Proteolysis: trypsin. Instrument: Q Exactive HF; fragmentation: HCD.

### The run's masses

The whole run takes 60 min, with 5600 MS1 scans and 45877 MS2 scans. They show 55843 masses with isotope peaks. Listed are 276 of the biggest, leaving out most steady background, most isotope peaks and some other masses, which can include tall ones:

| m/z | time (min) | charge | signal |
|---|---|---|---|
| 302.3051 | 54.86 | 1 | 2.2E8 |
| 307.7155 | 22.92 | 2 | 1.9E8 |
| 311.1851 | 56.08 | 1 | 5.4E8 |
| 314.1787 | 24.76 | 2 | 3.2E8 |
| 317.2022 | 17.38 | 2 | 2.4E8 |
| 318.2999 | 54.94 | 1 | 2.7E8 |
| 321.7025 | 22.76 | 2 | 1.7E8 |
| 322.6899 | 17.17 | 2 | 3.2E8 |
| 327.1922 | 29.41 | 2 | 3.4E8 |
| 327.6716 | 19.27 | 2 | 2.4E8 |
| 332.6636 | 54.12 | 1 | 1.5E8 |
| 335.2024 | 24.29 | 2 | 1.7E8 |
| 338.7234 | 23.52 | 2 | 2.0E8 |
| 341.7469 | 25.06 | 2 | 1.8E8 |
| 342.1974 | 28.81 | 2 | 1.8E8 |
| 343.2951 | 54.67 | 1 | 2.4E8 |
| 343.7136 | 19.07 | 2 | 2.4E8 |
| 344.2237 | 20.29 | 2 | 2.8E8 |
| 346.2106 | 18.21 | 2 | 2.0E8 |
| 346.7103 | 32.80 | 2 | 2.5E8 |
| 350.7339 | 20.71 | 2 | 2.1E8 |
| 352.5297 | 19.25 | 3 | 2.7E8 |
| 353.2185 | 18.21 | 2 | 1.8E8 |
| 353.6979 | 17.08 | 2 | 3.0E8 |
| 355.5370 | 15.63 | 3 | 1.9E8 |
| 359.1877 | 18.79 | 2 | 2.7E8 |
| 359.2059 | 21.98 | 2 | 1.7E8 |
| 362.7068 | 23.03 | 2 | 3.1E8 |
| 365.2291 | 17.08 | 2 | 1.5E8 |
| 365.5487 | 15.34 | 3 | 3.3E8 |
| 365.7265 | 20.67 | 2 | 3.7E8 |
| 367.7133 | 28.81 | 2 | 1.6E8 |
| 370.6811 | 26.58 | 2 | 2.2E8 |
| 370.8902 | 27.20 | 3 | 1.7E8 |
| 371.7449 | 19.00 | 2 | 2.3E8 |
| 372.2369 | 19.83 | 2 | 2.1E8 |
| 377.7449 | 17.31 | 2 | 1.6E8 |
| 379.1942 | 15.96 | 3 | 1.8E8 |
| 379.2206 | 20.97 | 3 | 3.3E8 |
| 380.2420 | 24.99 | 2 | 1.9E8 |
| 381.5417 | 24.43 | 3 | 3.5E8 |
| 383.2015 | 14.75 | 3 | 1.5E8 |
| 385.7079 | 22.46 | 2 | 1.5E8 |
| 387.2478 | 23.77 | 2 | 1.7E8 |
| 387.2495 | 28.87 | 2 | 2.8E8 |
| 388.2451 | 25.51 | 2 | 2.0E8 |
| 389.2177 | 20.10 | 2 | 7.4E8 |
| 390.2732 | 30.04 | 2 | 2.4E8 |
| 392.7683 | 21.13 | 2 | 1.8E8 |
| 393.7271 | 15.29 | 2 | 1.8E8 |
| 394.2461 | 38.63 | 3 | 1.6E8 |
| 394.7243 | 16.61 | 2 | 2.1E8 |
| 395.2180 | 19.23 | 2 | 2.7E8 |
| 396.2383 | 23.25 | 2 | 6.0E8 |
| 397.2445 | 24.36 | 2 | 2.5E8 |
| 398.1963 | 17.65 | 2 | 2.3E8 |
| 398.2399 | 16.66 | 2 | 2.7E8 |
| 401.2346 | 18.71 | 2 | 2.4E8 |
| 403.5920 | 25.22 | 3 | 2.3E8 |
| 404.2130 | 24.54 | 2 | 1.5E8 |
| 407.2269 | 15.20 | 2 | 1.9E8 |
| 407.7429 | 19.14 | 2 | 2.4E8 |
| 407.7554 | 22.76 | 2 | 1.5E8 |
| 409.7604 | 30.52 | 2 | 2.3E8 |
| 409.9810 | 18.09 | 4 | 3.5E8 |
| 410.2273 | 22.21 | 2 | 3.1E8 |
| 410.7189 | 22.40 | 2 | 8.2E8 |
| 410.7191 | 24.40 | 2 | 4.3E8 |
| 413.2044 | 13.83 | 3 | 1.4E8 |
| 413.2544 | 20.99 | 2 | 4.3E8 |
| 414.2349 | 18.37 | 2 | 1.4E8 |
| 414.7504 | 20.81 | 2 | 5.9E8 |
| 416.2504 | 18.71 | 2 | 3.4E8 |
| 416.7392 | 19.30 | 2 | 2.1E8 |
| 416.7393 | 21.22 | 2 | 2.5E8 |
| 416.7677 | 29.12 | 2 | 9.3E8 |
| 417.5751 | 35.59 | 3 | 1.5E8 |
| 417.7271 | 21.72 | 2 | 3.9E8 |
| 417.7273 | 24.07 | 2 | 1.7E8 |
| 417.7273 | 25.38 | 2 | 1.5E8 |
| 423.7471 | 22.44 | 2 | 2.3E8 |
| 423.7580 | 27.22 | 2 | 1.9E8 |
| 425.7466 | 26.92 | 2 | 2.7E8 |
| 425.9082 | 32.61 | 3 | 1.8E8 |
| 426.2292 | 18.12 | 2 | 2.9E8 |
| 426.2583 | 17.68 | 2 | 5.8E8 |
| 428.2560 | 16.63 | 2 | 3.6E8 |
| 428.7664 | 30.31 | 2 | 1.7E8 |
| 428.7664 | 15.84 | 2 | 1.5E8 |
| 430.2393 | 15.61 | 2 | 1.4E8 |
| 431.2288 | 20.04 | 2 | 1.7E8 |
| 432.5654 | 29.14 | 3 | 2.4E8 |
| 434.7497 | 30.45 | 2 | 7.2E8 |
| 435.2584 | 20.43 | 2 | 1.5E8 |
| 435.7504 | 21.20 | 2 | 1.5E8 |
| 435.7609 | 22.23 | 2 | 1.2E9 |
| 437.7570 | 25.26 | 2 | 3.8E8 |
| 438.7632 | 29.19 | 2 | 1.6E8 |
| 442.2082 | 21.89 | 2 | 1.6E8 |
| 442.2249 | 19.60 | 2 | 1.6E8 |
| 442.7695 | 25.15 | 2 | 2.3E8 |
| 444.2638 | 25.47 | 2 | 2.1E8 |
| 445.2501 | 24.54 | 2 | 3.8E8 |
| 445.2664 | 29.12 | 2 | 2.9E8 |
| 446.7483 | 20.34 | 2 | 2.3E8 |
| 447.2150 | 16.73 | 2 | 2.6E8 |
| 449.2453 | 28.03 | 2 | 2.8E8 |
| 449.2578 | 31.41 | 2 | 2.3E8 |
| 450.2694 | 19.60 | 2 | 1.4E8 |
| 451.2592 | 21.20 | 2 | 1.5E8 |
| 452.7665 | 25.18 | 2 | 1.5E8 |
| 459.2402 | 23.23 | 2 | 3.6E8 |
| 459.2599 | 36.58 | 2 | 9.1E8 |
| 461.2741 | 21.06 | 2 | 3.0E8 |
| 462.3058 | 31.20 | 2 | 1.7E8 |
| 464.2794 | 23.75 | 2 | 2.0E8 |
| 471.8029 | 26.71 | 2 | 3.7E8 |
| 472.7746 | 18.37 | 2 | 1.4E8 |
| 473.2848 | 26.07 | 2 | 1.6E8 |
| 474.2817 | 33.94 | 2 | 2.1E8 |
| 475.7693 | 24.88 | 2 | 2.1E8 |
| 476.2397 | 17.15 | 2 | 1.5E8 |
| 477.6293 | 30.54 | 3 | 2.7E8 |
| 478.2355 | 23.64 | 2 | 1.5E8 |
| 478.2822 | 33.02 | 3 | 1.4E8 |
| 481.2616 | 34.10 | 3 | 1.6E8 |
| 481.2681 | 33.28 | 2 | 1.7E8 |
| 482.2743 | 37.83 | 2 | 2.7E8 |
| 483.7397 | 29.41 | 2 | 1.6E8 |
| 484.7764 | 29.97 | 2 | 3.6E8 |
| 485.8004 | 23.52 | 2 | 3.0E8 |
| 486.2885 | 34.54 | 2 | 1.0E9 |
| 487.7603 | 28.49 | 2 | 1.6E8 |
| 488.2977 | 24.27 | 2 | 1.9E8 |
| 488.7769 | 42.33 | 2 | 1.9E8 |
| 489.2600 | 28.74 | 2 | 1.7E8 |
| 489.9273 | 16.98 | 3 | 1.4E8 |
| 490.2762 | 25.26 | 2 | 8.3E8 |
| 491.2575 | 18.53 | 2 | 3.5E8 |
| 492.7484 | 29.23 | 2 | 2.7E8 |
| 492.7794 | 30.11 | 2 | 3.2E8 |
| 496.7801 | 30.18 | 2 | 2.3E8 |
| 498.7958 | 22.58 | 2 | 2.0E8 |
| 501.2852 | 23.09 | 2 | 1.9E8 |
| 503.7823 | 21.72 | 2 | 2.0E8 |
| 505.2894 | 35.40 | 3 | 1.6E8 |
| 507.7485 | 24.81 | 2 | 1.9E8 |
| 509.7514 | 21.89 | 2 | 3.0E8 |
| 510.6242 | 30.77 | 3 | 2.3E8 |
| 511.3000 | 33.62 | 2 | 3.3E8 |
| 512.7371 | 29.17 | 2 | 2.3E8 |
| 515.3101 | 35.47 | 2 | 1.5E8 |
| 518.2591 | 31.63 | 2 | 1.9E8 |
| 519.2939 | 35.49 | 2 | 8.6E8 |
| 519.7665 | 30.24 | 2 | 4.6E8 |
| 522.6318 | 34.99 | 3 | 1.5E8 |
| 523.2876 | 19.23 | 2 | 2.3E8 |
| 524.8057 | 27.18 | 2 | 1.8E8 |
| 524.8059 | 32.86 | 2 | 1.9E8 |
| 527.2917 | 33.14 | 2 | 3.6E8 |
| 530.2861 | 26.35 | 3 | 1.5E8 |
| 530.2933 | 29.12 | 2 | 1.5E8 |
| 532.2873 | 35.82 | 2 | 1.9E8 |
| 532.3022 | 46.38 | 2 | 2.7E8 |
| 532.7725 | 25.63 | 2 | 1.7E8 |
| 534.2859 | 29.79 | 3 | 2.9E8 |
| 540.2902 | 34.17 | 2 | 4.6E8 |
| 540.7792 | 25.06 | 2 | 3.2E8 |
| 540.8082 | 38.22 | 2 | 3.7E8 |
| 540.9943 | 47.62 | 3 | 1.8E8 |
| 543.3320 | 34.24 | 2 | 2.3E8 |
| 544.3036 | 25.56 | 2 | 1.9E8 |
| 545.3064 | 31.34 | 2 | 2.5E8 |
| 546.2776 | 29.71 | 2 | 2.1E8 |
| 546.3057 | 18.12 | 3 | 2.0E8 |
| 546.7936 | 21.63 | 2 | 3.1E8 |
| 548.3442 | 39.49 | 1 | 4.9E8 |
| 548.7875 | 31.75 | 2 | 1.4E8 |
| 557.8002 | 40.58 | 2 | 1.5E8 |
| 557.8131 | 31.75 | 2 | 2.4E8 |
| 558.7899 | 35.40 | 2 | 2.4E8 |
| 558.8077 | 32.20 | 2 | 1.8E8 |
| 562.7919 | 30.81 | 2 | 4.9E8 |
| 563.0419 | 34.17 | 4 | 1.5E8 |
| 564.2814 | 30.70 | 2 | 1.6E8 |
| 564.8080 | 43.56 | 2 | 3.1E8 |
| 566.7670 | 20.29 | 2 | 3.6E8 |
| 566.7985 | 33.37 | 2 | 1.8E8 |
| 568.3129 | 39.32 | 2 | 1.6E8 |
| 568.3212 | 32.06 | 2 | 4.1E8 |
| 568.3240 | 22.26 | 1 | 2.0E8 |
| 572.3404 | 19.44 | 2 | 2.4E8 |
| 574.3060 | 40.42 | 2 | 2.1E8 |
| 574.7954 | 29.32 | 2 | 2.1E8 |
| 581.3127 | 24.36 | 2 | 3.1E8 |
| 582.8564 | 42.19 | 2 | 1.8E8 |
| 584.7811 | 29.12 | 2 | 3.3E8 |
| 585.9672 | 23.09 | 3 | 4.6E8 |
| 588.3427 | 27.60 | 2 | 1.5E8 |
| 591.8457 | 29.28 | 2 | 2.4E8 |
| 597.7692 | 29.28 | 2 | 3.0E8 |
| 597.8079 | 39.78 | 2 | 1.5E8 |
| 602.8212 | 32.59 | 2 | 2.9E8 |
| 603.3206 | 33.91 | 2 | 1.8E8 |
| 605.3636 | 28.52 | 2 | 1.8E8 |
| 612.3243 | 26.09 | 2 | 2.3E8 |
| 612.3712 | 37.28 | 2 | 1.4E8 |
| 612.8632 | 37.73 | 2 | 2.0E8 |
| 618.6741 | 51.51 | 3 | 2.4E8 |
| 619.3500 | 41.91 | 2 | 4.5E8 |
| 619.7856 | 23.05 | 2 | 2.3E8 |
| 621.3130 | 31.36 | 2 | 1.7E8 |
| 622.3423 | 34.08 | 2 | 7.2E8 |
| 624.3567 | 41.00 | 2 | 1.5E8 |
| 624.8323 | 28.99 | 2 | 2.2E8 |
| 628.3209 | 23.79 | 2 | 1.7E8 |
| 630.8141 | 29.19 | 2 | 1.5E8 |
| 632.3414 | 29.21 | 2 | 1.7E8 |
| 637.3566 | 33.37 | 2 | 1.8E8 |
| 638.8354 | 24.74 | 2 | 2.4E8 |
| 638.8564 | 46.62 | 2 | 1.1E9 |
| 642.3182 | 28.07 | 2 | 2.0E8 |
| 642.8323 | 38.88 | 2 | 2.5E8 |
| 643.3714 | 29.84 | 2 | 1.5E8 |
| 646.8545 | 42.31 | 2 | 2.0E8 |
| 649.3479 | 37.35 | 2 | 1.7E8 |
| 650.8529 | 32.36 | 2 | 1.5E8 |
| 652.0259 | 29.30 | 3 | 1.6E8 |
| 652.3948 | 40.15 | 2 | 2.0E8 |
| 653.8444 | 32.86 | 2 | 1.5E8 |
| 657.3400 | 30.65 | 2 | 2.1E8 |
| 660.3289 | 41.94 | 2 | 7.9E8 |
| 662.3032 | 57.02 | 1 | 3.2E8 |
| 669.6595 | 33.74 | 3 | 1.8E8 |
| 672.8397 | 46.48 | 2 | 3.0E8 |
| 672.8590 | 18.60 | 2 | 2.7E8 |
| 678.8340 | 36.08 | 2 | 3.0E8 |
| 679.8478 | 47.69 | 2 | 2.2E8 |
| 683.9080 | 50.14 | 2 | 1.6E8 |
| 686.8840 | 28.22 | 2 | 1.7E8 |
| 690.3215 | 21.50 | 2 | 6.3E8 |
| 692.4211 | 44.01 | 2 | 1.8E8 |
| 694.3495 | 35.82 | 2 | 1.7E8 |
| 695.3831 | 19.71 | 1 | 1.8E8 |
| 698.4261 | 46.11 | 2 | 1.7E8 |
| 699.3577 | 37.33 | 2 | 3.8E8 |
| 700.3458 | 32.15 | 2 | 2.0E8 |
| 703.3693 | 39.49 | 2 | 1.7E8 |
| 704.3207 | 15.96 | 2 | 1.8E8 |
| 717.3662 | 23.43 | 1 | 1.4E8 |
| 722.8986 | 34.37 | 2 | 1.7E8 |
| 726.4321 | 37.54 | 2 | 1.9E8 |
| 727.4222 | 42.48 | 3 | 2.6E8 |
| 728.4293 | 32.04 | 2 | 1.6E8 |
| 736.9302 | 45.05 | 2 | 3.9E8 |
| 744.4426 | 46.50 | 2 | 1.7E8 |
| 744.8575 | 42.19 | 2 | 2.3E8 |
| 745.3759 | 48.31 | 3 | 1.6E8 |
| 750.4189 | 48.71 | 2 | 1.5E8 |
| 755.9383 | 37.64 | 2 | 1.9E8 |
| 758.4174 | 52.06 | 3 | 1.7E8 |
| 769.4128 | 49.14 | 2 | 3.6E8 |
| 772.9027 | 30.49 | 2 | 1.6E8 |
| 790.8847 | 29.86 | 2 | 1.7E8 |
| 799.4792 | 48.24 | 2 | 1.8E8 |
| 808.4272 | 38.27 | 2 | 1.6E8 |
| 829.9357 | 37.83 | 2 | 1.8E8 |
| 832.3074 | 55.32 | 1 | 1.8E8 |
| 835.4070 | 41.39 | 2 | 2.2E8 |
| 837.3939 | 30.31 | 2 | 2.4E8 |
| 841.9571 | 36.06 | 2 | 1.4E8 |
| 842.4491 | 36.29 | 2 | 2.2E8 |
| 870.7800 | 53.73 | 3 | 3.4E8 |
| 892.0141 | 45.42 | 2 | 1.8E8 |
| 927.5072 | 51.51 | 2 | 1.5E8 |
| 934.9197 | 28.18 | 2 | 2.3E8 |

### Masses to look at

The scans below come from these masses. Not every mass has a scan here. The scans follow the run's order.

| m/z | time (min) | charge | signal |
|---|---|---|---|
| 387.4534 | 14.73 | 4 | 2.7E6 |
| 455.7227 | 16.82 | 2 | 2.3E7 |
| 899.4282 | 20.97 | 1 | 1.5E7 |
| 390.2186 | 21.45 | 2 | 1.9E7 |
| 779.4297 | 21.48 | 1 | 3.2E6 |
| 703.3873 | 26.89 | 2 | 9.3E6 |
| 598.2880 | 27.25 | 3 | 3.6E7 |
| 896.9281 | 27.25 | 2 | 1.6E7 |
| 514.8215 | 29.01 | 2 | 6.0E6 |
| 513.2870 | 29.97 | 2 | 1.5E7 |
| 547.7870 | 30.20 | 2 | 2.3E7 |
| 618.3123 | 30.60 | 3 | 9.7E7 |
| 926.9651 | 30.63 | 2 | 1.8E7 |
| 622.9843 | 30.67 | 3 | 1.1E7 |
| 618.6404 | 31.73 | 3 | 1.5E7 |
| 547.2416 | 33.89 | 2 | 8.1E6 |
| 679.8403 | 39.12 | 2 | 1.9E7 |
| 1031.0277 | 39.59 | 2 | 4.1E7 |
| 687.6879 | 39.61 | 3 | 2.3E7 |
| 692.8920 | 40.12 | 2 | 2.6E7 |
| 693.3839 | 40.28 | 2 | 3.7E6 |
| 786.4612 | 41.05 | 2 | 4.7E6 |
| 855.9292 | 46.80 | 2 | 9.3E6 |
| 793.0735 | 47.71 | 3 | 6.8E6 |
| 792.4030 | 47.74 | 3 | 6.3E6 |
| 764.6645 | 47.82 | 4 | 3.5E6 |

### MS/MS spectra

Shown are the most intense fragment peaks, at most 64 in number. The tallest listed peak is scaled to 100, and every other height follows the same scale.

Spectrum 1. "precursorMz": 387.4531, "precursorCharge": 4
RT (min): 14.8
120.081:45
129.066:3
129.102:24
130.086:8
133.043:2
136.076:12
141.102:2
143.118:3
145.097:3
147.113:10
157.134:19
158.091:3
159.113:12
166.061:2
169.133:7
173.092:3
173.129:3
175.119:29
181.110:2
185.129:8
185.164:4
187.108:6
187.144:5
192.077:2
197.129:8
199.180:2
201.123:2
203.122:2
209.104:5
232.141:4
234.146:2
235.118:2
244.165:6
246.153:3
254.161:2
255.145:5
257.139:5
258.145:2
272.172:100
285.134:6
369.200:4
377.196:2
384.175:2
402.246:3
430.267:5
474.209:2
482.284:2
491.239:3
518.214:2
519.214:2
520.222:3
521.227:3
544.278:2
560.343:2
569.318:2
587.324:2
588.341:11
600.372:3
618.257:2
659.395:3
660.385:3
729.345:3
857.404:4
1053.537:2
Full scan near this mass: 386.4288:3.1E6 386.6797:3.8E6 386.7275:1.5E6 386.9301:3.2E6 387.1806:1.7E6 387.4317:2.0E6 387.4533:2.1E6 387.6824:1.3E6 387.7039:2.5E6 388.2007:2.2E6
Best candidate: VSVAHPVQC(cam)SLHGR 99%
Peak identities:
133.043  imm(C(cam))
158.091  y1-NH3
159.113  a2
175.119  y1
187.108  b2
232.141  y2
369.200  y3
482.284  y4
569.318  y5
729.345  y6
857.404  y7
1053.537  y9

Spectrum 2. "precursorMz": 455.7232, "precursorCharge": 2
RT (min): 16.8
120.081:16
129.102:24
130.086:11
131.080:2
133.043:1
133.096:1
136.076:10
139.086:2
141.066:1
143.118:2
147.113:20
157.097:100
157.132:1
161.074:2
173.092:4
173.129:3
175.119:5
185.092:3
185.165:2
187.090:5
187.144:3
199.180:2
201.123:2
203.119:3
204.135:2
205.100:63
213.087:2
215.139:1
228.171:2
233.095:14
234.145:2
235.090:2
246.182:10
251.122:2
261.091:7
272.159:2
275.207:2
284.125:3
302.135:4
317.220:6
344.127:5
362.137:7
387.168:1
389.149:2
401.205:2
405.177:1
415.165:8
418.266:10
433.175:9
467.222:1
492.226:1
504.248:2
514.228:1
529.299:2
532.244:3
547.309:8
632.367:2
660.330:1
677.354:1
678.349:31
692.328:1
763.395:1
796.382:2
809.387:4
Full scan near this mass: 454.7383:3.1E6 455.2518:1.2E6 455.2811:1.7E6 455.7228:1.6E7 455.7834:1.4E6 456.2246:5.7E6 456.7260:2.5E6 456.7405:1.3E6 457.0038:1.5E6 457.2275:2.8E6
Best candidate: TMMETAVK 99%
Peak identities:
129.102  y1-H2O
130.086  y1-NH3
147.113  y1
201.123  y4-NH3++
205.100  a2
228.171  y2-H2O
233.095  b2
246.182  y2
272.159  int TAV
284.125  int ETA-H2O
302.135  int ETA
317.220  y3
344.127  int MET-H2O
362.137  int MET
401.205  int ETAV
418.266  y4
433.175  int META
529.299  y5-H2O
547.309  y5
678.349  y6
809.387  y7

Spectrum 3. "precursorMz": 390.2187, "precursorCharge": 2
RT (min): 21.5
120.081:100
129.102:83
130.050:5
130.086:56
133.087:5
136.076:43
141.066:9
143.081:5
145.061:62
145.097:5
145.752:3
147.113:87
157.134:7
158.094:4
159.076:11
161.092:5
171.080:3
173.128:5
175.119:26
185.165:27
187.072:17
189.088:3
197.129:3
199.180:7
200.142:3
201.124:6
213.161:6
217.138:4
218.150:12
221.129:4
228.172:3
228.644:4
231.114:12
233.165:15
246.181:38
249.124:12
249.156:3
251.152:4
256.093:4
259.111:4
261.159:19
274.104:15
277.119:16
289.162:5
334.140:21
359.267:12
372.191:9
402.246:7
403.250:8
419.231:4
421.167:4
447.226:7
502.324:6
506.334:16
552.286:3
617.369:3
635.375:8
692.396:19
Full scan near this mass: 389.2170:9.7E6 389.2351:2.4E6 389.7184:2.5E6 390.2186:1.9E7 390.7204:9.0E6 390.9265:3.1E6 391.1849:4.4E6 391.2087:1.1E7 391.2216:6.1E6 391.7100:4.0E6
Best candidate: SGEFLVK 99%
Peak identities:
120.081  imm(F)
129.102  y1-H2O
130.086  y1-NH3
145.061  b2
147.113  y1
159.076  int GE-CO
185.165  int LV-CO
187.072  int GE
213.161  int LV
228.172  y2-H2O
233.165  int FL-CO
246.181  y2
249.124  int EF-CO
256.093  b3-H2O
261.159  int FL
274.104  b3
277.119  int EF
334.140  int GEF
359.267  y3
421.167  b4
447.226  int GEFL
506.334  y4
617.369  y5-H2O
635.375  y5
692.396  y6

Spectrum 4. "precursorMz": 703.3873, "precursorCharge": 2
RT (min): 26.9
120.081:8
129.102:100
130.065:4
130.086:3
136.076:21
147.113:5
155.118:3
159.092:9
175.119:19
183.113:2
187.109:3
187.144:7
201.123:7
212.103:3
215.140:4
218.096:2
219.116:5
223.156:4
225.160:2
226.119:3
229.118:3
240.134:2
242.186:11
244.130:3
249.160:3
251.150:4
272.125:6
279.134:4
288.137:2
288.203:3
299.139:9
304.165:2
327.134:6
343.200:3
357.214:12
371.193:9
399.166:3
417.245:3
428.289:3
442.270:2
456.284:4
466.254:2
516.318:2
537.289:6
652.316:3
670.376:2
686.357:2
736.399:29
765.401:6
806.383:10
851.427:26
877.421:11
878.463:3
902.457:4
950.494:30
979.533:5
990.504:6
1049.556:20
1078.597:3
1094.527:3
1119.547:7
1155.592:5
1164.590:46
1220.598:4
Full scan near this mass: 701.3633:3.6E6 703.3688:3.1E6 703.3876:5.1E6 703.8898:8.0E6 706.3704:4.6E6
Best candidate: LKDVVDGYVLER 99%
Peak identities:
136.076  imm(Y)
175.119  y1
225.160  b2-NH3
242.186  b2
244.130  int KD
272.125  int VDG
304.165  y2
343.200  int KDV
357.214  b3
371.193  int VVDG
417.245  y3
428.289  a4
442.270  int KDVV
456.284  b4
516.318  y4
670.376  b6
736.399  y6
851.427  y7
950.494  y8
1049.556  y9
1164.590  y10
Looks chimeric with: YYVTIIDAPGHR, charge 2, m/z 702.87; its peaks: b2 327.134, y4 466.254, y5 537.289, y6 652.316, y7 765.401, y9 979.533, y10 1078.597

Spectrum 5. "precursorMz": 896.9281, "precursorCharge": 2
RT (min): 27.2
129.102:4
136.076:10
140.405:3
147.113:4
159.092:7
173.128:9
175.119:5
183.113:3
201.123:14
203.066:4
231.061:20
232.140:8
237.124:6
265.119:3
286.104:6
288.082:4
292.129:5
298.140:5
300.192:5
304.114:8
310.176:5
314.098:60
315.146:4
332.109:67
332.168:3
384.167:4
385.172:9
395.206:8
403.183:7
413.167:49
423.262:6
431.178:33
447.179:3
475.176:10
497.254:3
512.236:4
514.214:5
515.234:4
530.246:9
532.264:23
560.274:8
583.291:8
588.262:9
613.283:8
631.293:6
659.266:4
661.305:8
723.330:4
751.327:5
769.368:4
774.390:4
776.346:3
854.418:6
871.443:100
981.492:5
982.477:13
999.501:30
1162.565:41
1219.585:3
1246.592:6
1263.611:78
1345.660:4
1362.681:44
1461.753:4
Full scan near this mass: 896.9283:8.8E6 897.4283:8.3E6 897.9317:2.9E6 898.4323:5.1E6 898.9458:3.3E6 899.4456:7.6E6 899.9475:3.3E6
Best candidate: DDTVVTYQPLEHYGR 99%
Peak identities:
136.076  imm(Y)
173.128  int TV-CO
175.119  y1
183.113  int TV-H2O
201.123  int TV
203.066  a2
231.061  b2
232.140  y2
237.124  int TY-CO
265.119  int TY
292.129  int YQ
300.192  int TVV
304.114  a3
314.098  b3-H2O
332.109  b3
395.206  y3
403.183  a4
413.167  b4-H2O
431.178  b4
512.236  b5-H2O
515.234  y4-NH3
530.246  b5
532.264  y4
613.283  b6-H2O
631.293  b6
661.305  y5
774.390  y6
776.346  b7-H2O
854.418  y7-NH3
871.443  y7
981.492  y8-H2O
982.477  y8-NH3
999.501  y8
1162.565  y9
1246.592  y10-NH3
1263.611  y10
1345.660  y11-NH3
1362.681  y11
1461.753  y12

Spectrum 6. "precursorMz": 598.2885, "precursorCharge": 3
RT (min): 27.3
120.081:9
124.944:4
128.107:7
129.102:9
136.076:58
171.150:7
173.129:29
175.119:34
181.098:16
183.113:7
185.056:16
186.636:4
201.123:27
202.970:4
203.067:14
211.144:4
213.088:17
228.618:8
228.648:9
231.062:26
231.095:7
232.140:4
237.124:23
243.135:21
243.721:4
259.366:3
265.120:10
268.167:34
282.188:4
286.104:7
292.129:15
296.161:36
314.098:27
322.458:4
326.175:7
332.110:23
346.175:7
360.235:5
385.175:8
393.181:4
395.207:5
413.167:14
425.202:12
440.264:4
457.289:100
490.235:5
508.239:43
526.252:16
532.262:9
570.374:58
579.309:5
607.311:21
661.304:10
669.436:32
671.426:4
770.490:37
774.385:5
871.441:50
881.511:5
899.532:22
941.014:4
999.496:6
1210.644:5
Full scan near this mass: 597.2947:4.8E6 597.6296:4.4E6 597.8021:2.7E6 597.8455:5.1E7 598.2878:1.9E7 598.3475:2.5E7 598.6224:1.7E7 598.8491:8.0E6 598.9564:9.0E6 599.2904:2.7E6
The same neutral mass as scan 5, at another charge and at about the same time. Shared peaks include scan 5's y1, y2, y3, y4, y5, y6, y7 and y8.
Best candidate: DDTVVTYQPLEHYGR 99%
Peak identities:
136.076  imm(Y)
175.119  y1
203.067  a2
231.062  b2
232.140  y2
314.098  b3-H2O
332.110  b3
395.207  y3
413.167  b4-H2O
532.262  y4
661.304  y5
774.385  y6
871.441  y7
999.496  y8

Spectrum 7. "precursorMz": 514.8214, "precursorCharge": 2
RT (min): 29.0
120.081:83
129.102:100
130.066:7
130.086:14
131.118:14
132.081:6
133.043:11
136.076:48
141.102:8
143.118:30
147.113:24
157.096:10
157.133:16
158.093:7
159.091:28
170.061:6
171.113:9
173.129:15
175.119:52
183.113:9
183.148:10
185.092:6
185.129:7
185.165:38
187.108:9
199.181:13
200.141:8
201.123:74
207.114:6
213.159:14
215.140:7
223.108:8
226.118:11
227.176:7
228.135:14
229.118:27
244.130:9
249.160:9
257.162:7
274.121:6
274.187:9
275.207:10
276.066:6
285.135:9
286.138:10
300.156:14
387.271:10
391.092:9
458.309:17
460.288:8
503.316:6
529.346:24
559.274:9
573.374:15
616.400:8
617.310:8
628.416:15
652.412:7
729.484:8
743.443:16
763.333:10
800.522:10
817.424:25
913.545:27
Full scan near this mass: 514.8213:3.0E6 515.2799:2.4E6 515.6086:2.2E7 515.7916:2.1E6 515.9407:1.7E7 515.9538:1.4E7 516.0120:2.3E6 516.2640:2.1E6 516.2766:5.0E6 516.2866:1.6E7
Best candidate: DLALLIDKK 99%
Peak identities:
129.102  y1-H2O
130.086  y1-NH3
147.113  y1
201.123  a2
229.118  b2
275.207  y2
300.156  b3
503.316  y4
616.400  y5
729.484  y6
800.522  y7
Looks chimeric with: IC(cam)DDKGIDVAAIVR, charge 3, m/z 515.61; its peaks: y1 175.119, b2 274.121, y2 274.187, y3 387.271, y4 458.309, y5 529.346, y6 628.416, y7 743.443, y9 913.545

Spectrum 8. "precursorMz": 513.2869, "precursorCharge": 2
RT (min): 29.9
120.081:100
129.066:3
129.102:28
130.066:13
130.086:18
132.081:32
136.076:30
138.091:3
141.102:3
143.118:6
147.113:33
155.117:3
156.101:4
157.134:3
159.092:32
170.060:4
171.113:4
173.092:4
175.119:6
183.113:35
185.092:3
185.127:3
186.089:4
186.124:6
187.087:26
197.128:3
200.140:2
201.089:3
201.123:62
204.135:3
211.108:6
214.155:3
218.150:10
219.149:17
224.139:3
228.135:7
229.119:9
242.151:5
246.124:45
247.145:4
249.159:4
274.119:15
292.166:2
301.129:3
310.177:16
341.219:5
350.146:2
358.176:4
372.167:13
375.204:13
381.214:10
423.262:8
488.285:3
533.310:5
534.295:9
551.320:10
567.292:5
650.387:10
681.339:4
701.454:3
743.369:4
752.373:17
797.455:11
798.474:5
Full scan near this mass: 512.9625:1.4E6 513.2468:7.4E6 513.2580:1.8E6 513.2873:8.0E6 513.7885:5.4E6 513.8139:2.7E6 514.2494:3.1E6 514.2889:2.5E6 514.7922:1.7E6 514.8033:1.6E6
Best candidate: EVFVQLYK 98%
Peak identities:
120.081  imm(F)
129.102  y1-H2O
130.086  y1-NH3
136.076  imm(Y)
147.113  y1
200.140  int VQ-CO
201.123  a2
211.108  b2-H2O
214.155  int QL-CO
219.149  int VF-CO
228.135  int VQ
229.119  b2
242.151  int QL
247.145  int VF
292.166  y2-H2O
310.177  y2
341.219  int VQL
358.176  b3-H2O
375.204  int FVQ
423.262  y3
488.285  int FVQL
533.310  y4-H2O
534.295  y4-NH3
551.320  y4
650.387  y5
797.455  y6

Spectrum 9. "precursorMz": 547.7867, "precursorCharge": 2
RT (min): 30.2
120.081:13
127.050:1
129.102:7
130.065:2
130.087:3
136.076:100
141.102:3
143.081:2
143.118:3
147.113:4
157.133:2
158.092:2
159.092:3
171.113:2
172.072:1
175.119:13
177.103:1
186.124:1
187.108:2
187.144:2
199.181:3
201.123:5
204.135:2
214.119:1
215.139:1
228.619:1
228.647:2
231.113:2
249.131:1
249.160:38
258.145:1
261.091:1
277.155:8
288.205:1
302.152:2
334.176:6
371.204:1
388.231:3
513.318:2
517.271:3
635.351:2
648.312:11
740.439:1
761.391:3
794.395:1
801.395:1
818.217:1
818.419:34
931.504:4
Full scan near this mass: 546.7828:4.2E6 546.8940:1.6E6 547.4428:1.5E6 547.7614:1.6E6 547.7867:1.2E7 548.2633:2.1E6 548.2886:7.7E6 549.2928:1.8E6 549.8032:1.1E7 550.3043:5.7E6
Best candidate: YLGLMENVR 99%
Peak identities:
136.076  imm(Y)
143.118  int LG-CO
158.092  y1-NH3
171.113  int LG
175.119  y1
186.124  int NV-CO
214.119  int NV
249.160  a2
261.091  int ME
277.155  b2
302.152  int GLM
334.176  b3
371.204  y3-NH3
388.231  y3
517.271  y4
648.312  y5
761.391  y6
801.395  y7-NH3
818.419  y7
931.504  y8

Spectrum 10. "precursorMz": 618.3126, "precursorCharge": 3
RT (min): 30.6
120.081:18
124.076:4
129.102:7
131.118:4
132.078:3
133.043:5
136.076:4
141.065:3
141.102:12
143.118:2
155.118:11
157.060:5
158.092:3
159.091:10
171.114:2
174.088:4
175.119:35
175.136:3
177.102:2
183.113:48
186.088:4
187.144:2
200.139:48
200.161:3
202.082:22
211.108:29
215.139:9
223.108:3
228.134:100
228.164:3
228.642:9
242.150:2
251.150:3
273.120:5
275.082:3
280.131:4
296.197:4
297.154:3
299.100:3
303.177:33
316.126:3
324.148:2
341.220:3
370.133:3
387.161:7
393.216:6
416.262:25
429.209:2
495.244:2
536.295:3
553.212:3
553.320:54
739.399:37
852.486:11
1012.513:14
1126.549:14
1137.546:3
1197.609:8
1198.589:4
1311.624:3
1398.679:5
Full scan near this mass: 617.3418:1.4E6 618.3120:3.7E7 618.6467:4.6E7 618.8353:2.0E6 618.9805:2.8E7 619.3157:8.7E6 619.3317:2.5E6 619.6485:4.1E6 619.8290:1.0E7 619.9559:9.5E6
Best candidate: INLNSNANC(cam)LWHIQR 99%
Peak identities:
133.043  imm(C(cam))
158.092  y1-NH3
159.091  imm(W)
174.088  int NS-CO
175.119  y1
186.088  int NA
200.139  a2
202.082  int NS
211.108  b2-NH3
228.134  b2
242.150  int IQ
251.150  int HI
273.120  int SNA
275.082  int NC(cam)
303.177  y2
316.126  int NSN
324.148  int WH
341.220  b3
387.161  int NSNA
416.262  y3
429.209  int NLNS
536.295  y4-NH3
553.320  y4
739.399  y5
852.486  y6
1012.513  y7
1126.549  y8
1311.624  y10
1398.679  y11

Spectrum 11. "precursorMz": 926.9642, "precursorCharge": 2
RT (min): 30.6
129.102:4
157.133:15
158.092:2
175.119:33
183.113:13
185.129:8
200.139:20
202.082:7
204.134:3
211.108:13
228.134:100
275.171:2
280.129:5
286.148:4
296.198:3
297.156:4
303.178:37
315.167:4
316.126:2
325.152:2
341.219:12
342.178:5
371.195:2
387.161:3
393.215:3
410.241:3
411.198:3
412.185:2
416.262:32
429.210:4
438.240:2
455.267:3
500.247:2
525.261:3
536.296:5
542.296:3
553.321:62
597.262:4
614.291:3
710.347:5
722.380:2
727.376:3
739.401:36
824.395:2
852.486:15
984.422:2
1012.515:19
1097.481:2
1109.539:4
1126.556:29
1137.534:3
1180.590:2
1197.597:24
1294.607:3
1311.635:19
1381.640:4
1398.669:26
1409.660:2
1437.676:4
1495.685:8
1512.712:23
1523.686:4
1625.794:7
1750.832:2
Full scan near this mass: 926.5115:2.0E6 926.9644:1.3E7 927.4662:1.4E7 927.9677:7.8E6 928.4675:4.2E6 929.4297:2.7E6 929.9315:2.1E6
Same neutral mass as scan 10, at another charge and at about the same time. Shared peaks include scan 10's y3, y4, y5, y6, y7, y8, y10 and y11.
Best candidate: INLNSNANC(cam)LWHIQR 99%
Peak identities:
158.092  y1-NH3
175.119  y1
200.139  a2
202.082  int NS
211.108  b2-NH3
228.134  b2
286.148  y2-NH3
297.156  int LNS-H2O
303.178  y2
315.167  int LNS
316.126  int NSN
341.219  b3
342.178  int NLN
387.161  int NSNA
416.262  y3
429.210  int NLNS
438.240  b4-NH3
525.261  b5-NH3
536.296  y4-NH3
542.296  b5
553.321  y4
597.262  int C(cam)LWH
710.347  b7-NH3
722.380  y5-NH3
727.376  b7
739.401  y5
824.395  b8-NH3
852.486  y6
984.422  b9-NH3
1012.515  y7
1109.539  y8-NH3
1126.556  y8
1197.597  y9
1294.607  y10-NH3
1311.635  y10
1381.640  y11-NH3
1398.669  y11
1437.676  b12
1495.685  y12-NH3
1512.712  y12
1625.794  y13

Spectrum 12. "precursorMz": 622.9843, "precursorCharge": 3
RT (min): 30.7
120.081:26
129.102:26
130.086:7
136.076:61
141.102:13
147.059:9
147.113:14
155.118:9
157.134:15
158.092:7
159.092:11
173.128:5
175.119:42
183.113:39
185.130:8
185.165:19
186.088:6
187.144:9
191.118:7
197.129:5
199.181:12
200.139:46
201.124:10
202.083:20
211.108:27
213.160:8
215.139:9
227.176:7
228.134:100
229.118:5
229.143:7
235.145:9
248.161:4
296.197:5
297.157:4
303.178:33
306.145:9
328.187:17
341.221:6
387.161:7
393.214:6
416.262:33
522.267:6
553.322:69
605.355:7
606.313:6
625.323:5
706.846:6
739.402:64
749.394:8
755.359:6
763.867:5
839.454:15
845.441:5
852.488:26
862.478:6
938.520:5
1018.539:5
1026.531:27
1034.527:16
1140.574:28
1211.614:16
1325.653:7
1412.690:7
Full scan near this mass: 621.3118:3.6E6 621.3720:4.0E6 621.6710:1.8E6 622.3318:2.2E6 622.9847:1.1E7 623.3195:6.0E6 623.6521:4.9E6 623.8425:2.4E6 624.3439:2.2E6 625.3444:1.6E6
Compared with scan 10, the neutral mass is about 14.02 Da heavier. Recurring here: that scan's b2, b3, y1, y2, y3, y4, y5 and y6. Shifted by that mass: scan 10's y7 to 1026.531, y8 to 1140.574, y10 to 1325.653, y11 to 1412.690.
Best candidate: INLNSNANC(pam)LWHIQR 90%
Peak identities:
158.092  y1-NH3
159.092  imm(W)
175.119  y1
186.088  int NA
200.139  a2
202.083  int NS
211.108  b2-NH3
228.134  b2
303.178  y2
341.221  b3
387.161  int NSNA
416.262  y3
553.322  y4
606.313  y9++
706.846  y11++
739.402  y5
755.359  y12-NH3++
763.867  y12++
852.488  y6
1026.531  y7
1140.574  y8
1211.614  y9
1325.653  y10
1412.690  y11

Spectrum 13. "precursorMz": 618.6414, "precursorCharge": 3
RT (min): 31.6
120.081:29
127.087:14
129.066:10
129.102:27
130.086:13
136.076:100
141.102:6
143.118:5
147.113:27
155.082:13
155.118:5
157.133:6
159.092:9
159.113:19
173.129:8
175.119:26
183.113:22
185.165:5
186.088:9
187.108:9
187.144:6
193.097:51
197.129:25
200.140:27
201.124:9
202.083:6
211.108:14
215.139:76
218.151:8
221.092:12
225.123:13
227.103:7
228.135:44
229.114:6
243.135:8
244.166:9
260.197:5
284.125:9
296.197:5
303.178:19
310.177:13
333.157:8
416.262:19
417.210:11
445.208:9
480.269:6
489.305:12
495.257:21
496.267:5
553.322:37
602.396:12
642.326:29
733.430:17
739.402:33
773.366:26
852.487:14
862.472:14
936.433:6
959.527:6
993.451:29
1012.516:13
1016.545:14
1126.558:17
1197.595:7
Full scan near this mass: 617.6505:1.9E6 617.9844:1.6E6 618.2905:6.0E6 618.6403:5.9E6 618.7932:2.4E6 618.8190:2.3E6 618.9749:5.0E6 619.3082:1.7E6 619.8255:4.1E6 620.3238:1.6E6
Compared with scan 10, this peptide measures about 0.99 Da heavier. The peaks in common include that scan's y1, y2, y3, y4, y5, y6, y7 and y8.
Best candidate: INLN(deam)SNANC(cam)LWHIQR 55% or INLNSN(deam)ANC(cam)LWHIQR 35%
Peak identities for the first candidate:
159.092  imm(W)
175.119  y1
200.140  a2
211.108  b2-NH3
228.135  b2
303.178  y2
416.262  y3
553.322  y4
739.402  y5
852.487  y6
1012.516  y7
1126.558  y8
1197.595  y9

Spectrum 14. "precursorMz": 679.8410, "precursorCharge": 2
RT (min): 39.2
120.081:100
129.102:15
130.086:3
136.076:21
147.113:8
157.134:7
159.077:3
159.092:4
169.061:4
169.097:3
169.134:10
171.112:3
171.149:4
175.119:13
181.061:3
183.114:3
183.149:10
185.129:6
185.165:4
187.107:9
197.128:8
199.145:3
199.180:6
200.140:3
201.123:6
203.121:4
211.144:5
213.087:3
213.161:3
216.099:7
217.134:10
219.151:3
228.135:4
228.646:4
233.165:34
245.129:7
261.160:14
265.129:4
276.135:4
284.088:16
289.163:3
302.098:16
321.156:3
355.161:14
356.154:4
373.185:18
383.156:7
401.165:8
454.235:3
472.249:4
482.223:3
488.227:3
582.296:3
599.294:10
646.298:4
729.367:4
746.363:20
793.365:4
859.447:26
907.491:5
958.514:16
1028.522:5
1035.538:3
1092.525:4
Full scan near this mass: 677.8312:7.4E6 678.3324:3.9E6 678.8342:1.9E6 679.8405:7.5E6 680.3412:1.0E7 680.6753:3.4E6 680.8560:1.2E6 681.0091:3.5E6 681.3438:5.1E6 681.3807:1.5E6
Best candidate: EGDVVIFFNYR 99%
Peak identities:
120.081  imm(F)
136.076  imm(Y)
159.077  a2
169.061  b2-H2O
171.149  int VV-CO
175.119  y1
185.165  int VI-CO
199.145  int VV
213.161  int VI
233.165  int IF-CO
261.160  int IF
284.088  b3-H2O
302.098  b3
321.156  y2-NH3
383.156  b4-H2O
401.165  b4
482.223  b5-H2O
599.294  y4
746.363  y5
859.447  y6
958.514  y7

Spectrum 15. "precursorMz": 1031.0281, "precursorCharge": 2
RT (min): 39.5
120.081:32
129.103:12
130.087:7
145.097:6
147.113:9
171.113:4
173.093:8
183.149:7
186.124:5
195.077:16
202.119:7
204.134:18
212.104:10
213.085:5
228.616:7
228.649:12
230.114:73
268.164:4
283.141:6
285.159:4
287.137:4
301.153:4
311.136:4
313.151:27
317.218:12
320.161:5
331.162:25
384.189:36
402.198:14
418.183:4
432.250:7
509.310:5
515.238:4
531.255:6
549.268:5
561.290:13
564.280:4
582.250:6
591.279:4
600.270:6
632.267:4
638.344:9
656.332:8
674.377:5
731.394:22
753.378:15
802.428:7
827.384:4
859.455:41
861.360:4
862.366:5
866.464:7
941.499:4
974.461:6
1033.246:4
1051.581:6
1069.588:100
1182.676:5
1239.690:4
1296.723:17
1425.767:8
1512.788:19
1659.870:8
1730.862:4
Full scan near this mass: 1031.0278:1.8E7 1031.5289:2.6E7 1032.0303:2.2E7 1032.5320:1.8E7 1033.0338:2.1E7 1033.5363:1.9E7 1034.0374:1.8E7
Best candidate: TQTAFSEGGLPIGAGLEDLGK 99%
Peak identities:
120.081  imm(F)
129.103  y1-H2O
130.087  y1-NH3
145.097  int TA-CO
147.113  y1
171.113  int GL
173.093  int TA
186.124  y2-H2O
202.119  a2
204.134  y2
212.104  b2-H2O
213.085  b2-NH3
230.114  b2
268.164  int GLP
283.141  int QTA-H2O
301.153  int QTA
313.151  b3-H2O
317.218  y3
320.161  int TAF
331.162  b3
384.189  b4-H2O
402.198  b4
432.250  y4
509.310  int PIGAGL
531.255  b5-H2O
549.268  b5
561.290  y5
674.377  y6
731.394  y7
802.428  y8
859.455  y9
862.366  b9-NH3
974.461  b10-H2O
1051.581  y11-H2O
1069.588  y11
1182.676  y12
1239.690  y13
1296.723  y14
1425.767  y15
1512.788  y16
1659.870  y17

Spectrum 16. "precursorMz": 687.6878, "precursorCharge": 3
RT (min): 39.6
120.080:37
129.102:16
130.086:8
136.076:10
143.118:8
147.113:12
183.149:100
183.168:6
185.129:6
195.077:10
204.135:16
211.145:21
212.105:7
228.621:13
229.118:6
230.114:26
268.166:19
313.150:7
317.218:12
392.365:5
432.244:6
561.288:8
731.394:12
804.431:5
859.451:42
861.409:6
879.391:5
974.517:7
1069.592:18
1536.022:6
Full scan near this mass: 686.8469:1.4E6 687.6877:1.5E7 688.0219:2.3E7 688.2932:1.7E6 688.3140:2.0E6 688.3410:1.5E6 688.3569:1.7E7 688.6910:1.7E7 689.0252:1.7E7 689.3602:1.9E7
Same neutral mass as scan 15, in a different charge state and at about the same time. The peaks in common include scan 15's y1, y2, y3, y4, y5, y7, y9 and y11.
Best candidate: TQTAFSEGGLPIGAGLEDLGK 99%
Peak identities:
120.080  imm(F)
129.102  y1-H2O
130.086  y1-NH3
147.113  y1
183.149  int LP-CO
204.135  y2
211.145  int LP
212.105  b2-H2O
229.118  int DL
230.114  b2
268.166  int GLP
313.150  b3-H2O
317.218  y3
432.244  y4
561.288  y5
731.394  y7
859.451  y9
879.391  b9
1069.592  y11

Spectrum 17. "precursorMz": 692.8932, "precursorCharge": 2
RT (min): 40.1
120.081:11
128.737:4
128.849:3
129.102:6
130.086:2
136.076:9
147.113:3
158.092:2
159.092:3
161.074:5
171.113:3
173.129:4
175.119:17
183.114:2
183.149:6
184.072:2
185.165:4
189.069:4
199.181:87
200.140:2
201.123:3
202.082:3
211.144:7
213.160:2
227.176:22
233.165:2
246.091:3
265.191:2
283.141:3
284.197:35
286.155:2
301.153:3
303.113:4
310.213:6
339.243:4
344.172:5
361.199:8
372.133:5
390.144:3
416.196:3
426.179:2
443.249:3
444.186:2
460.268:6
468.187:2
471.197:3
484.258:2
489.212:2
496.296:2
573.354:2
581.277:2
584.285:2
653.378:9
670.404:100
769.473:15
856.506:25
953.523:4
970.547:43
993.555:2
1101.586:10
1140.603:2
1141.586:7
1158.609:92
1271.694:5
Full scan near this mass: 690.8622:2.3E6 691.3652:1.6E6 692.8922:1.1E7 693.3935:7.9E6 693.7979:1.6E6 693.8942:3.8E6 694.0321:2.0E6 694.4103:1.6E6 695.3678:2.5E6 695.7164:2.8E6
Best candidate: IIGMNSVPIVWR 99%
Peak identities:
158.092  y1-NH3
159.092  imm(W)
161.074  int GM-CO
171.113  int IG
175.119  y1
183.149  int PI-CO
184.072  int NS-H2O
185.165  int IV-CO
189.069  int GM
199.181  a2
202.082  int NS
211.144  int PI
213.160  int IV
227.176  b2
246.091  int MN
283.141  int NSV-H2O
284.197  b3
286.155  int VW
301.153  int NSV
303.113  int GMN
310.213  int VPI
344.172  y2-NH3
361.199  y2
390.144  int GMNS
416.196  int IGMN
460.268  y3
496.296  int PIVW
573.354  y4
653.378  y5-NH3
670.404  y5
769.473  y6
856.506  y7
953.523  y8-NH3
970.547  y8
1101.586  y9
1140.603  y10-H2O
1141.586  y10-NH3
1158.609  y10
1271.694  y11

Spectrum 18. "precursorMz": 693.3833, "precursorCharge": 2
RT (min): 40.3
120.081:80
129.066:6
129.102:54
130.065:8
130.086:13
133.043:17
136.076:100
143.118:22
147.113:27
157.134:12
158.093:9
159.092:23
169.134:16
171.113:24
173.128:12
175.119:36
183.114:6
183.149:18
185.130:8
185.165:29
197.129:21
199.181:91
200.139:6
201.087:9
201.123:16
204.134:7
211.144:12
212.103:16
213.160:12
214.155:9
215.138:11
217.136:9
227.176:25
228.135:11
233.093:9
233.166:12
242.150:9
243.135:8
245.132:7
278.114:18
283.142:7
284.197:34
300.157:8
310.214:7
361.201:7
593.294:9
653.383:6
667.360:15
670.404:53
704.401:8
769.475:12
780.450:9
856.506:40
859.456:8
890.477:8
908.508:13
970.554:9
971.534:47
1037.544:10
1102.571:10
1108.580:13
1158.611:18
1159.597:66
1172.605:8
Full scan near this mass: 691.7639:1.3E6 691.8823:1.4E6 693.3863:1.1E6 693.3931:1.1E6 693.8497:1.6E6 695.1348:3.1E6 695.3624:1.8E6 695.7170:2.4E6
Against scan 17, this peptide measures about 0.98 Da heavier. The peaks in common include scan 17's b2, b3, y1, y2, y5, y6 and y7. Shifted by that mass: that scan's y8 to 971.534, y9 to 1102.571, y10 to 1159.597.
Best candidate: IIGMN(deam)SVPIVWR 99%
Peak identities:
158.093  y1-NH3
159.092  imm(W)
175.119  y1
199.181  a2
227.176  b2
284.197  b3
310.214  int VPI
361.201  y2
653.383  y5-NH3
670.404  y5
769.475  y6
856.506  y7
971.534  y8
1102.571  y9
1159.597  y10

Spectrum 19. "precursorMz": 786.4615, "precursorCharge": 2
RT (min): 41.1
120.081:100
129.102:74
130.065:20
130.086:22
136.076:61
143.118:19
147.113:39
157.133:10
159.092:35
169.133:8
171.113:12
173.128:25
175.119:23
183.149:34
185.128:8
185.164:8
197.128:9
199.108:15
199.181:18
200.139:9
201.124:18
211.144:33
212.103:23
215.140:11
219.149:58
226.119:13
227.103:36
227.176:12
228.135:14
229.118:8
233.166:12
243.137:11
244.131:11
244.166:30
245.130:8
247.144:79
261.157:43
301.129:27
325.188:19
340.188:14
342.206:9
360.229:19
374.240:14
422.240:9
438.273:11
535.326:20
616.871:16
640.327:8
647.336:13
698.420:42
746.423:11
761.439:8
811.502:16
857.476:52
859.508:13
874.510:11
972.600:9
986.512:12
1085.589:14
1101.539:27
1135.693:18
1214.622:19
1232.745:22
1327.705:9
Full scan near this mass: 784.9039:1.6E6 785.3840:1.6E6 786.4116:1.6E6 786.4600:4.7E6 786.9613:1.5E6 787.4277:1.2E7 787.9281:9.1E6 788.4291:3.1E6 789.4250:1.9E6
Best candidate: LPEPPNILPNILNK 99%
Peak identities:
129.102  y1-H2O
130.086  y1-NH3
147.113  y1
183.149  a2
211.144  b2
244.131  y2-NH3
261.157  y2
325.188  int PNI
340.188  b3
374.240  y3
422.240  int PPNI
438.273  int PNIL
535.326  int PPNIL
616.871  y11++
698.420  y6
811.502  y7
857.476  b8-NH3
874.510  b8
1085.589  b10
1135.693  y10
1232.745  y11

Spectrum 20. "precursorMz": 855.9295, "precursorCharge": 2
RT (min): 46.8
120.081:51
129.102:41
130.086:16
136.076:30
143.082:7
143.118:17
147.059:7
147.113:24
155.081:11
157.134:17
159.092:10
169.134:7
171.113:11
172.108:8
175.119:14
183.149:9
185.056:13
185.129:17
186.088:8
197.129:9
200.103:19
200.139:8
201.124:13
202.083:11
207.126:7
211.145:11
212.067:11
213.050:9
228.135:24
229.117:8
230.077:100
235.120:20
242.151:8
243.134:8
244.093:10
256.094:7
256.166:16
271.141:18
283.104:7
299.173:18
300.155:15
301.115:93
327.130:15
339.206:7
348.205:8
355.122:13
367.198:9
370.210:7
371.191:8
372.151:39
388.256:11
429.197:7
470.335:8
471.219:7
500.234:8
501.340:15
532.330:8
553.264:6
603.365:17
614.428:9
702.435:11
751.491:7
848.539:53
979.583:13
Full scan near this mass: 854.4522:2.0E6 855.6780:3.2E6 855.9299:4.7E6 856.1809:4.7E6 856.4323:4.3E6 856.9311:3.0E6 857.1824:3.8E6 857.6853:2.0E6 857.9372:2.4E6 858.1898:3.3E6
Best candidate: DENENLM(ox)PHILAAVK with an M+1 precursor 75% or DNEENLM(ox)PHILAAVK with an M+1 precursor 5% or anything else 20%
Peak identities for the first candidate:
129.102  y1-H2O
130.086  y1-NH3
147.113  y1
388.256  y4
501.340  y5
614.428  y6
751.491  y7
848.539  y8

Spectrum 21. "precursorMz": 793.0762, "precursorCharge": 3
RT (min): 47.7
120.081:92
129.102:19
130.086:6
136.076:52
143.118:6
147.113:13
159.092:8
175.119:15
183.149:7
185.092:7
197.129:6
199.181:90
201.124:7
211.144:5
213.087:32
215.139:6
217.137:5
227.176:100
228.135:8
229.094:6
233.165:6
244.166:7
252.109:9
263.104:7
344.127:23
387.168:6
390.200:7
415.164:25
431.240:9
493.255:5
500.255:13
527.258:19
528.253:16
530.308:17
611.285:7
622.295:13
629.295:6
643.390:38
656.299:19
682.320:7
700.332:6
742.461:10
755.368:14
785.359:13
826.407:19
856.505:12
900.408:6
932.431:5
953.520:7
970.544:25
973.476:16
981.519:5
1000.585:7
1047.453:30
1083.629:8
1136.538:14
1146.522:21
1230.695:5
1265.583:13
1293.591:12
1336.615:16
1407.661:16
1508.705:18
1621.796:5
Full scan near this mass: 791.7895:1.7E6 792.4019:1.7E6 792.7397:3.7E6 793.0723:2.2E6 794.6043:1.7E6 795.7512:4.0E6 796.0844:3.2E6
Best candidate: LLIPDMALTAAEYFAVEHNEK with an M+2 precursor 90%
Peak identities:
120.081  imm(F)
129.102  y1-H2O
130.086  y1-NH3
136.076  imm(Y)
147.113  y1
183.149  int IP-CO
185.092  int PD-CO
197.129  int LT-H2O
199.181  a2
211.144  int IP
213.087  int PD
215.139  int LT
227.176  b2
252.109  int HN
344.127  int PDM
390.200  y3
415.164  int PDMA
527.258  y4
528.253  int PDMAL
629.295  int PDMALT
656.299  y5
755.368  y6
826.407  y7
973.476  y8
1136.538  y9
1265.583  y10
1336.615  y11
1407.661  y12
1508.705  y13
1621.796  y14

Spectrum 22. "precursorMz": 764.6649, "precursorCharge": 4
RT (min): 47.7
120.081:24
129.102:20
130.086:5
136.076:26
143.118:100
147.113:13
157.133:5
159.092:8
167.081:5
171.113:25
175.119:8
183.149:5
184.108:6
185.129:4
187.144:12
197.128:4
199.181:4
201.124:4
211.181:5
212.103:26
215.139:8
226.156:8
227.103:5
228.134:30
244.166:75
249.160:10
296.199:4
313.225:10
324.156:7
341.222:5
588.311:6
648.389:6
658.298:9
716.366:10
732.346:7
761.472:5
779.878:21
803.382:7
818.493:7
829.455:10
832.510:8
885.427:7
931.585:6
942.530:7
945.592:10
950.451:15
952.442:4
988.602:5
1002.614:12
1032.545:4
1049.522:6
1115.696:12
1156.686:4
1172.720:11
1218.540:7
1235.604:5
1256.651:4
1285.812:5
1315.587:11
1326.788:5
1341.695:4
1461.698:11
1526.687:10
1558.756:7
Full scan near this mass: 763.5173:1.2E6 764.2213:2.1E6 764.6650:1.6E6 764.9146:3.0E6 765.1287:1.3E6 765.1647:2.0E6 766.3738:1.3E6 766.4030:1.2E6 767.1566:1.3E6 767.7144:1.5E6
Best candidate: GIGLGLVQHLLALPNPPEWVFAGC(cam)RDPK with an M+1 precursor 99%
Peak identities:
120.081  imm(F)
129.102  y1-H2O
130.086  y1-NH3
143.118  a2
147.113  y1
157.133  int LA-CO
159.092  imm(W)
171.113  b2
184.108  int PN-CO
185.129  int LA
212.103  int PN
226.156  y2-H2O
227.103  int PE
228.134  b3
244.166  y2
313.225  a4
324.156  int PPE
341.222  b4
658.298  y5-NH3
732.346  y6
779.878  y13++
803.382  y7
885.427  y15++
950.451  y8
988.602  b10
1049.522  y9
1172.720  b12
1235.604  y10
1285.812  b13
1461.698  y12
1558.756  y13

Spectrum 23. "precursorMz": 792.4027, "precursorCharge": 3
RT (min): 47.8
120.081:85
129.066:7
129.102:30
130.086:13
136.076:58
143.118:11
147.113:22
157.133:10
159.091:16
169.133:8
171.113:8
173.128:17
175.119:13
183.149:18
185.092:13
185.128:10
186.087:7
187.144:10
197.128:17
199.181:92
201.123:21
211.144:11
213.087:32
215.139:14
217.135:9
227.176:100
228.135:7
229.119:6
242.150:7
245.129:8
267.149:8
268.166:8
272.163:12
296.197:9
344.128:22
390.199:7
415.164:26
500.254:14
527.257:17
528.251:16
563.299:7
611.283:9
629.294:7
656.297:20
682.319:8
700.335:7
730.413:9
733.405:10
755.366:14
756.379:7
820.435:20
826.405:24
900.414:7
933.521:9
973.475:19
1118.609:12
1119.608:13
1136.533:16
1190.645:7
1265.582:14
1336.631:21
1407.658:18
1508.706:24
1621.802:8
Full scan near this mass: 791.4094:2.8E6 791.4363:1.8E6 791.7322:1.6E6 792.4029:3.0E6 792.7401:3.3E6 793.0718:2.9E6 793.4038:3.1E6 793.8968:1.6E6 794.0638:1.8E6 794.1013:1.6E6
Best candidate: LLIPDMALTAAEYFAVEHNEK 99%
Peak identities:
120.081  imm(F)
129.102  y1-H2O
130.086  y1-NH3
136.076  imm(Y)
143.118  int AV-CO
147.113  y1
157.133  int AL-CO
171.113  int AV
183.149  int IP-CO
185.092  int PD-CO
185.128  int AL
187.144  int LT-CO
197.128  int LT-H2O
199.181  a2
201.123  int VE-CO
211.144  int IP
213.087  int PD
215.139  int LT
227.176  b2
229.119  int VE
344.128  int PDM
390.199  y3
415.164  int PDMA
527.257  y4
528.251  int PDMAL
629.294  int PDMALT
656.297  y5
755.366  y6
826.405  y7
973.475  y8
1136.533  y9
1265.582  y10
1336.631  y11
1407.658  y12
1508.706  y13
1621.802  y14

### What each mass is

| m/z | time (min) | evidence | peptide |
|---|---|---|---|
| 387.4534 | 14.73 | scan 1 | VSVAHPVQC(cam)SLHGR |
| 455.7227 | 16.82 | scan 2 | TMMETAVK |
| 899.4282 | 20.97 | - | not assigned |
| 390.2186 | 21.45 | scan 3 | SGEFLVK |
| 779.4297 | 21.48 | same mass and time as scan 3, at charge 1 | SGEFLVK |
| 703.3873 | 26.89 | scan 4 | LKDVVDGYVLER |
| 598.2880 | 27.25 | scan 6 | DDTVVTYQPLEHYGR |
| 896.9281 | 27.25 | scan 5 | DDTVVTYQPLEHYGR |
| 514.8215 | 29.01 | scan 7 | DLALLIDKK |
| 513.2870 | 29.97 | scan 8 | EVFVQLYK |
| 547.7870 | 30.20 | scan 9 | YLGLMENVR |
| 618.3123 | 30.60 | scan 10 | INLNSNANC(cam)LWHIQR |
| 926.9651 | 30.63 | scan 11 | INLNSNANC(cam)LWHIQR |
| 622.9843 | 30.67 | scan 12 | INLNSNANC(pam)LWHIQR |
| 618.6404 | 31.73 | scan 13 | INLN(deam)SNANC(cam)LWHIQR (uncertain) |
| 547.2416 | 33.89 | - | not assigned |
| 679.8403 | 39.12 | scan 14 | EGDVVIFFNYR |
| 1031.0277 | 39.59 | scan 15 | TQTAFSEGGLPIGAGLEDLGK |
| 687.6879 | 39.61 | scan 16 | TQTAFSEGGLPIGAGLEDLGK |
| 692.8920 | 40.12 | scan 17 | IIGMNSVPIVWR |
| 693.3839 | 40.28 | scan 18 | IIGMN(deam)SVPIVWR |
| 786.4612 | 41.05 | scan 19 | LPEPPNILPNILNK |
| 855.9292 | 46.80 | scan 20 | DENENLM(ox)PHILAAVK with an M+1 precursor (uncertain) |
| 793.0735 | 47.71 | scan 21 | LLIPDMALTAAEYFAVEHNEK with an M+2 precursor |
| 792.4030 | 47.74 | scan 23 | LLIPDMALTAAEYFAVEHNEK |
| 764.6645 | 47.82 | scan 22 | GIGLGLVQHLLALPNPPEWVFAGC(cam)RDPK with an M+1 precursor |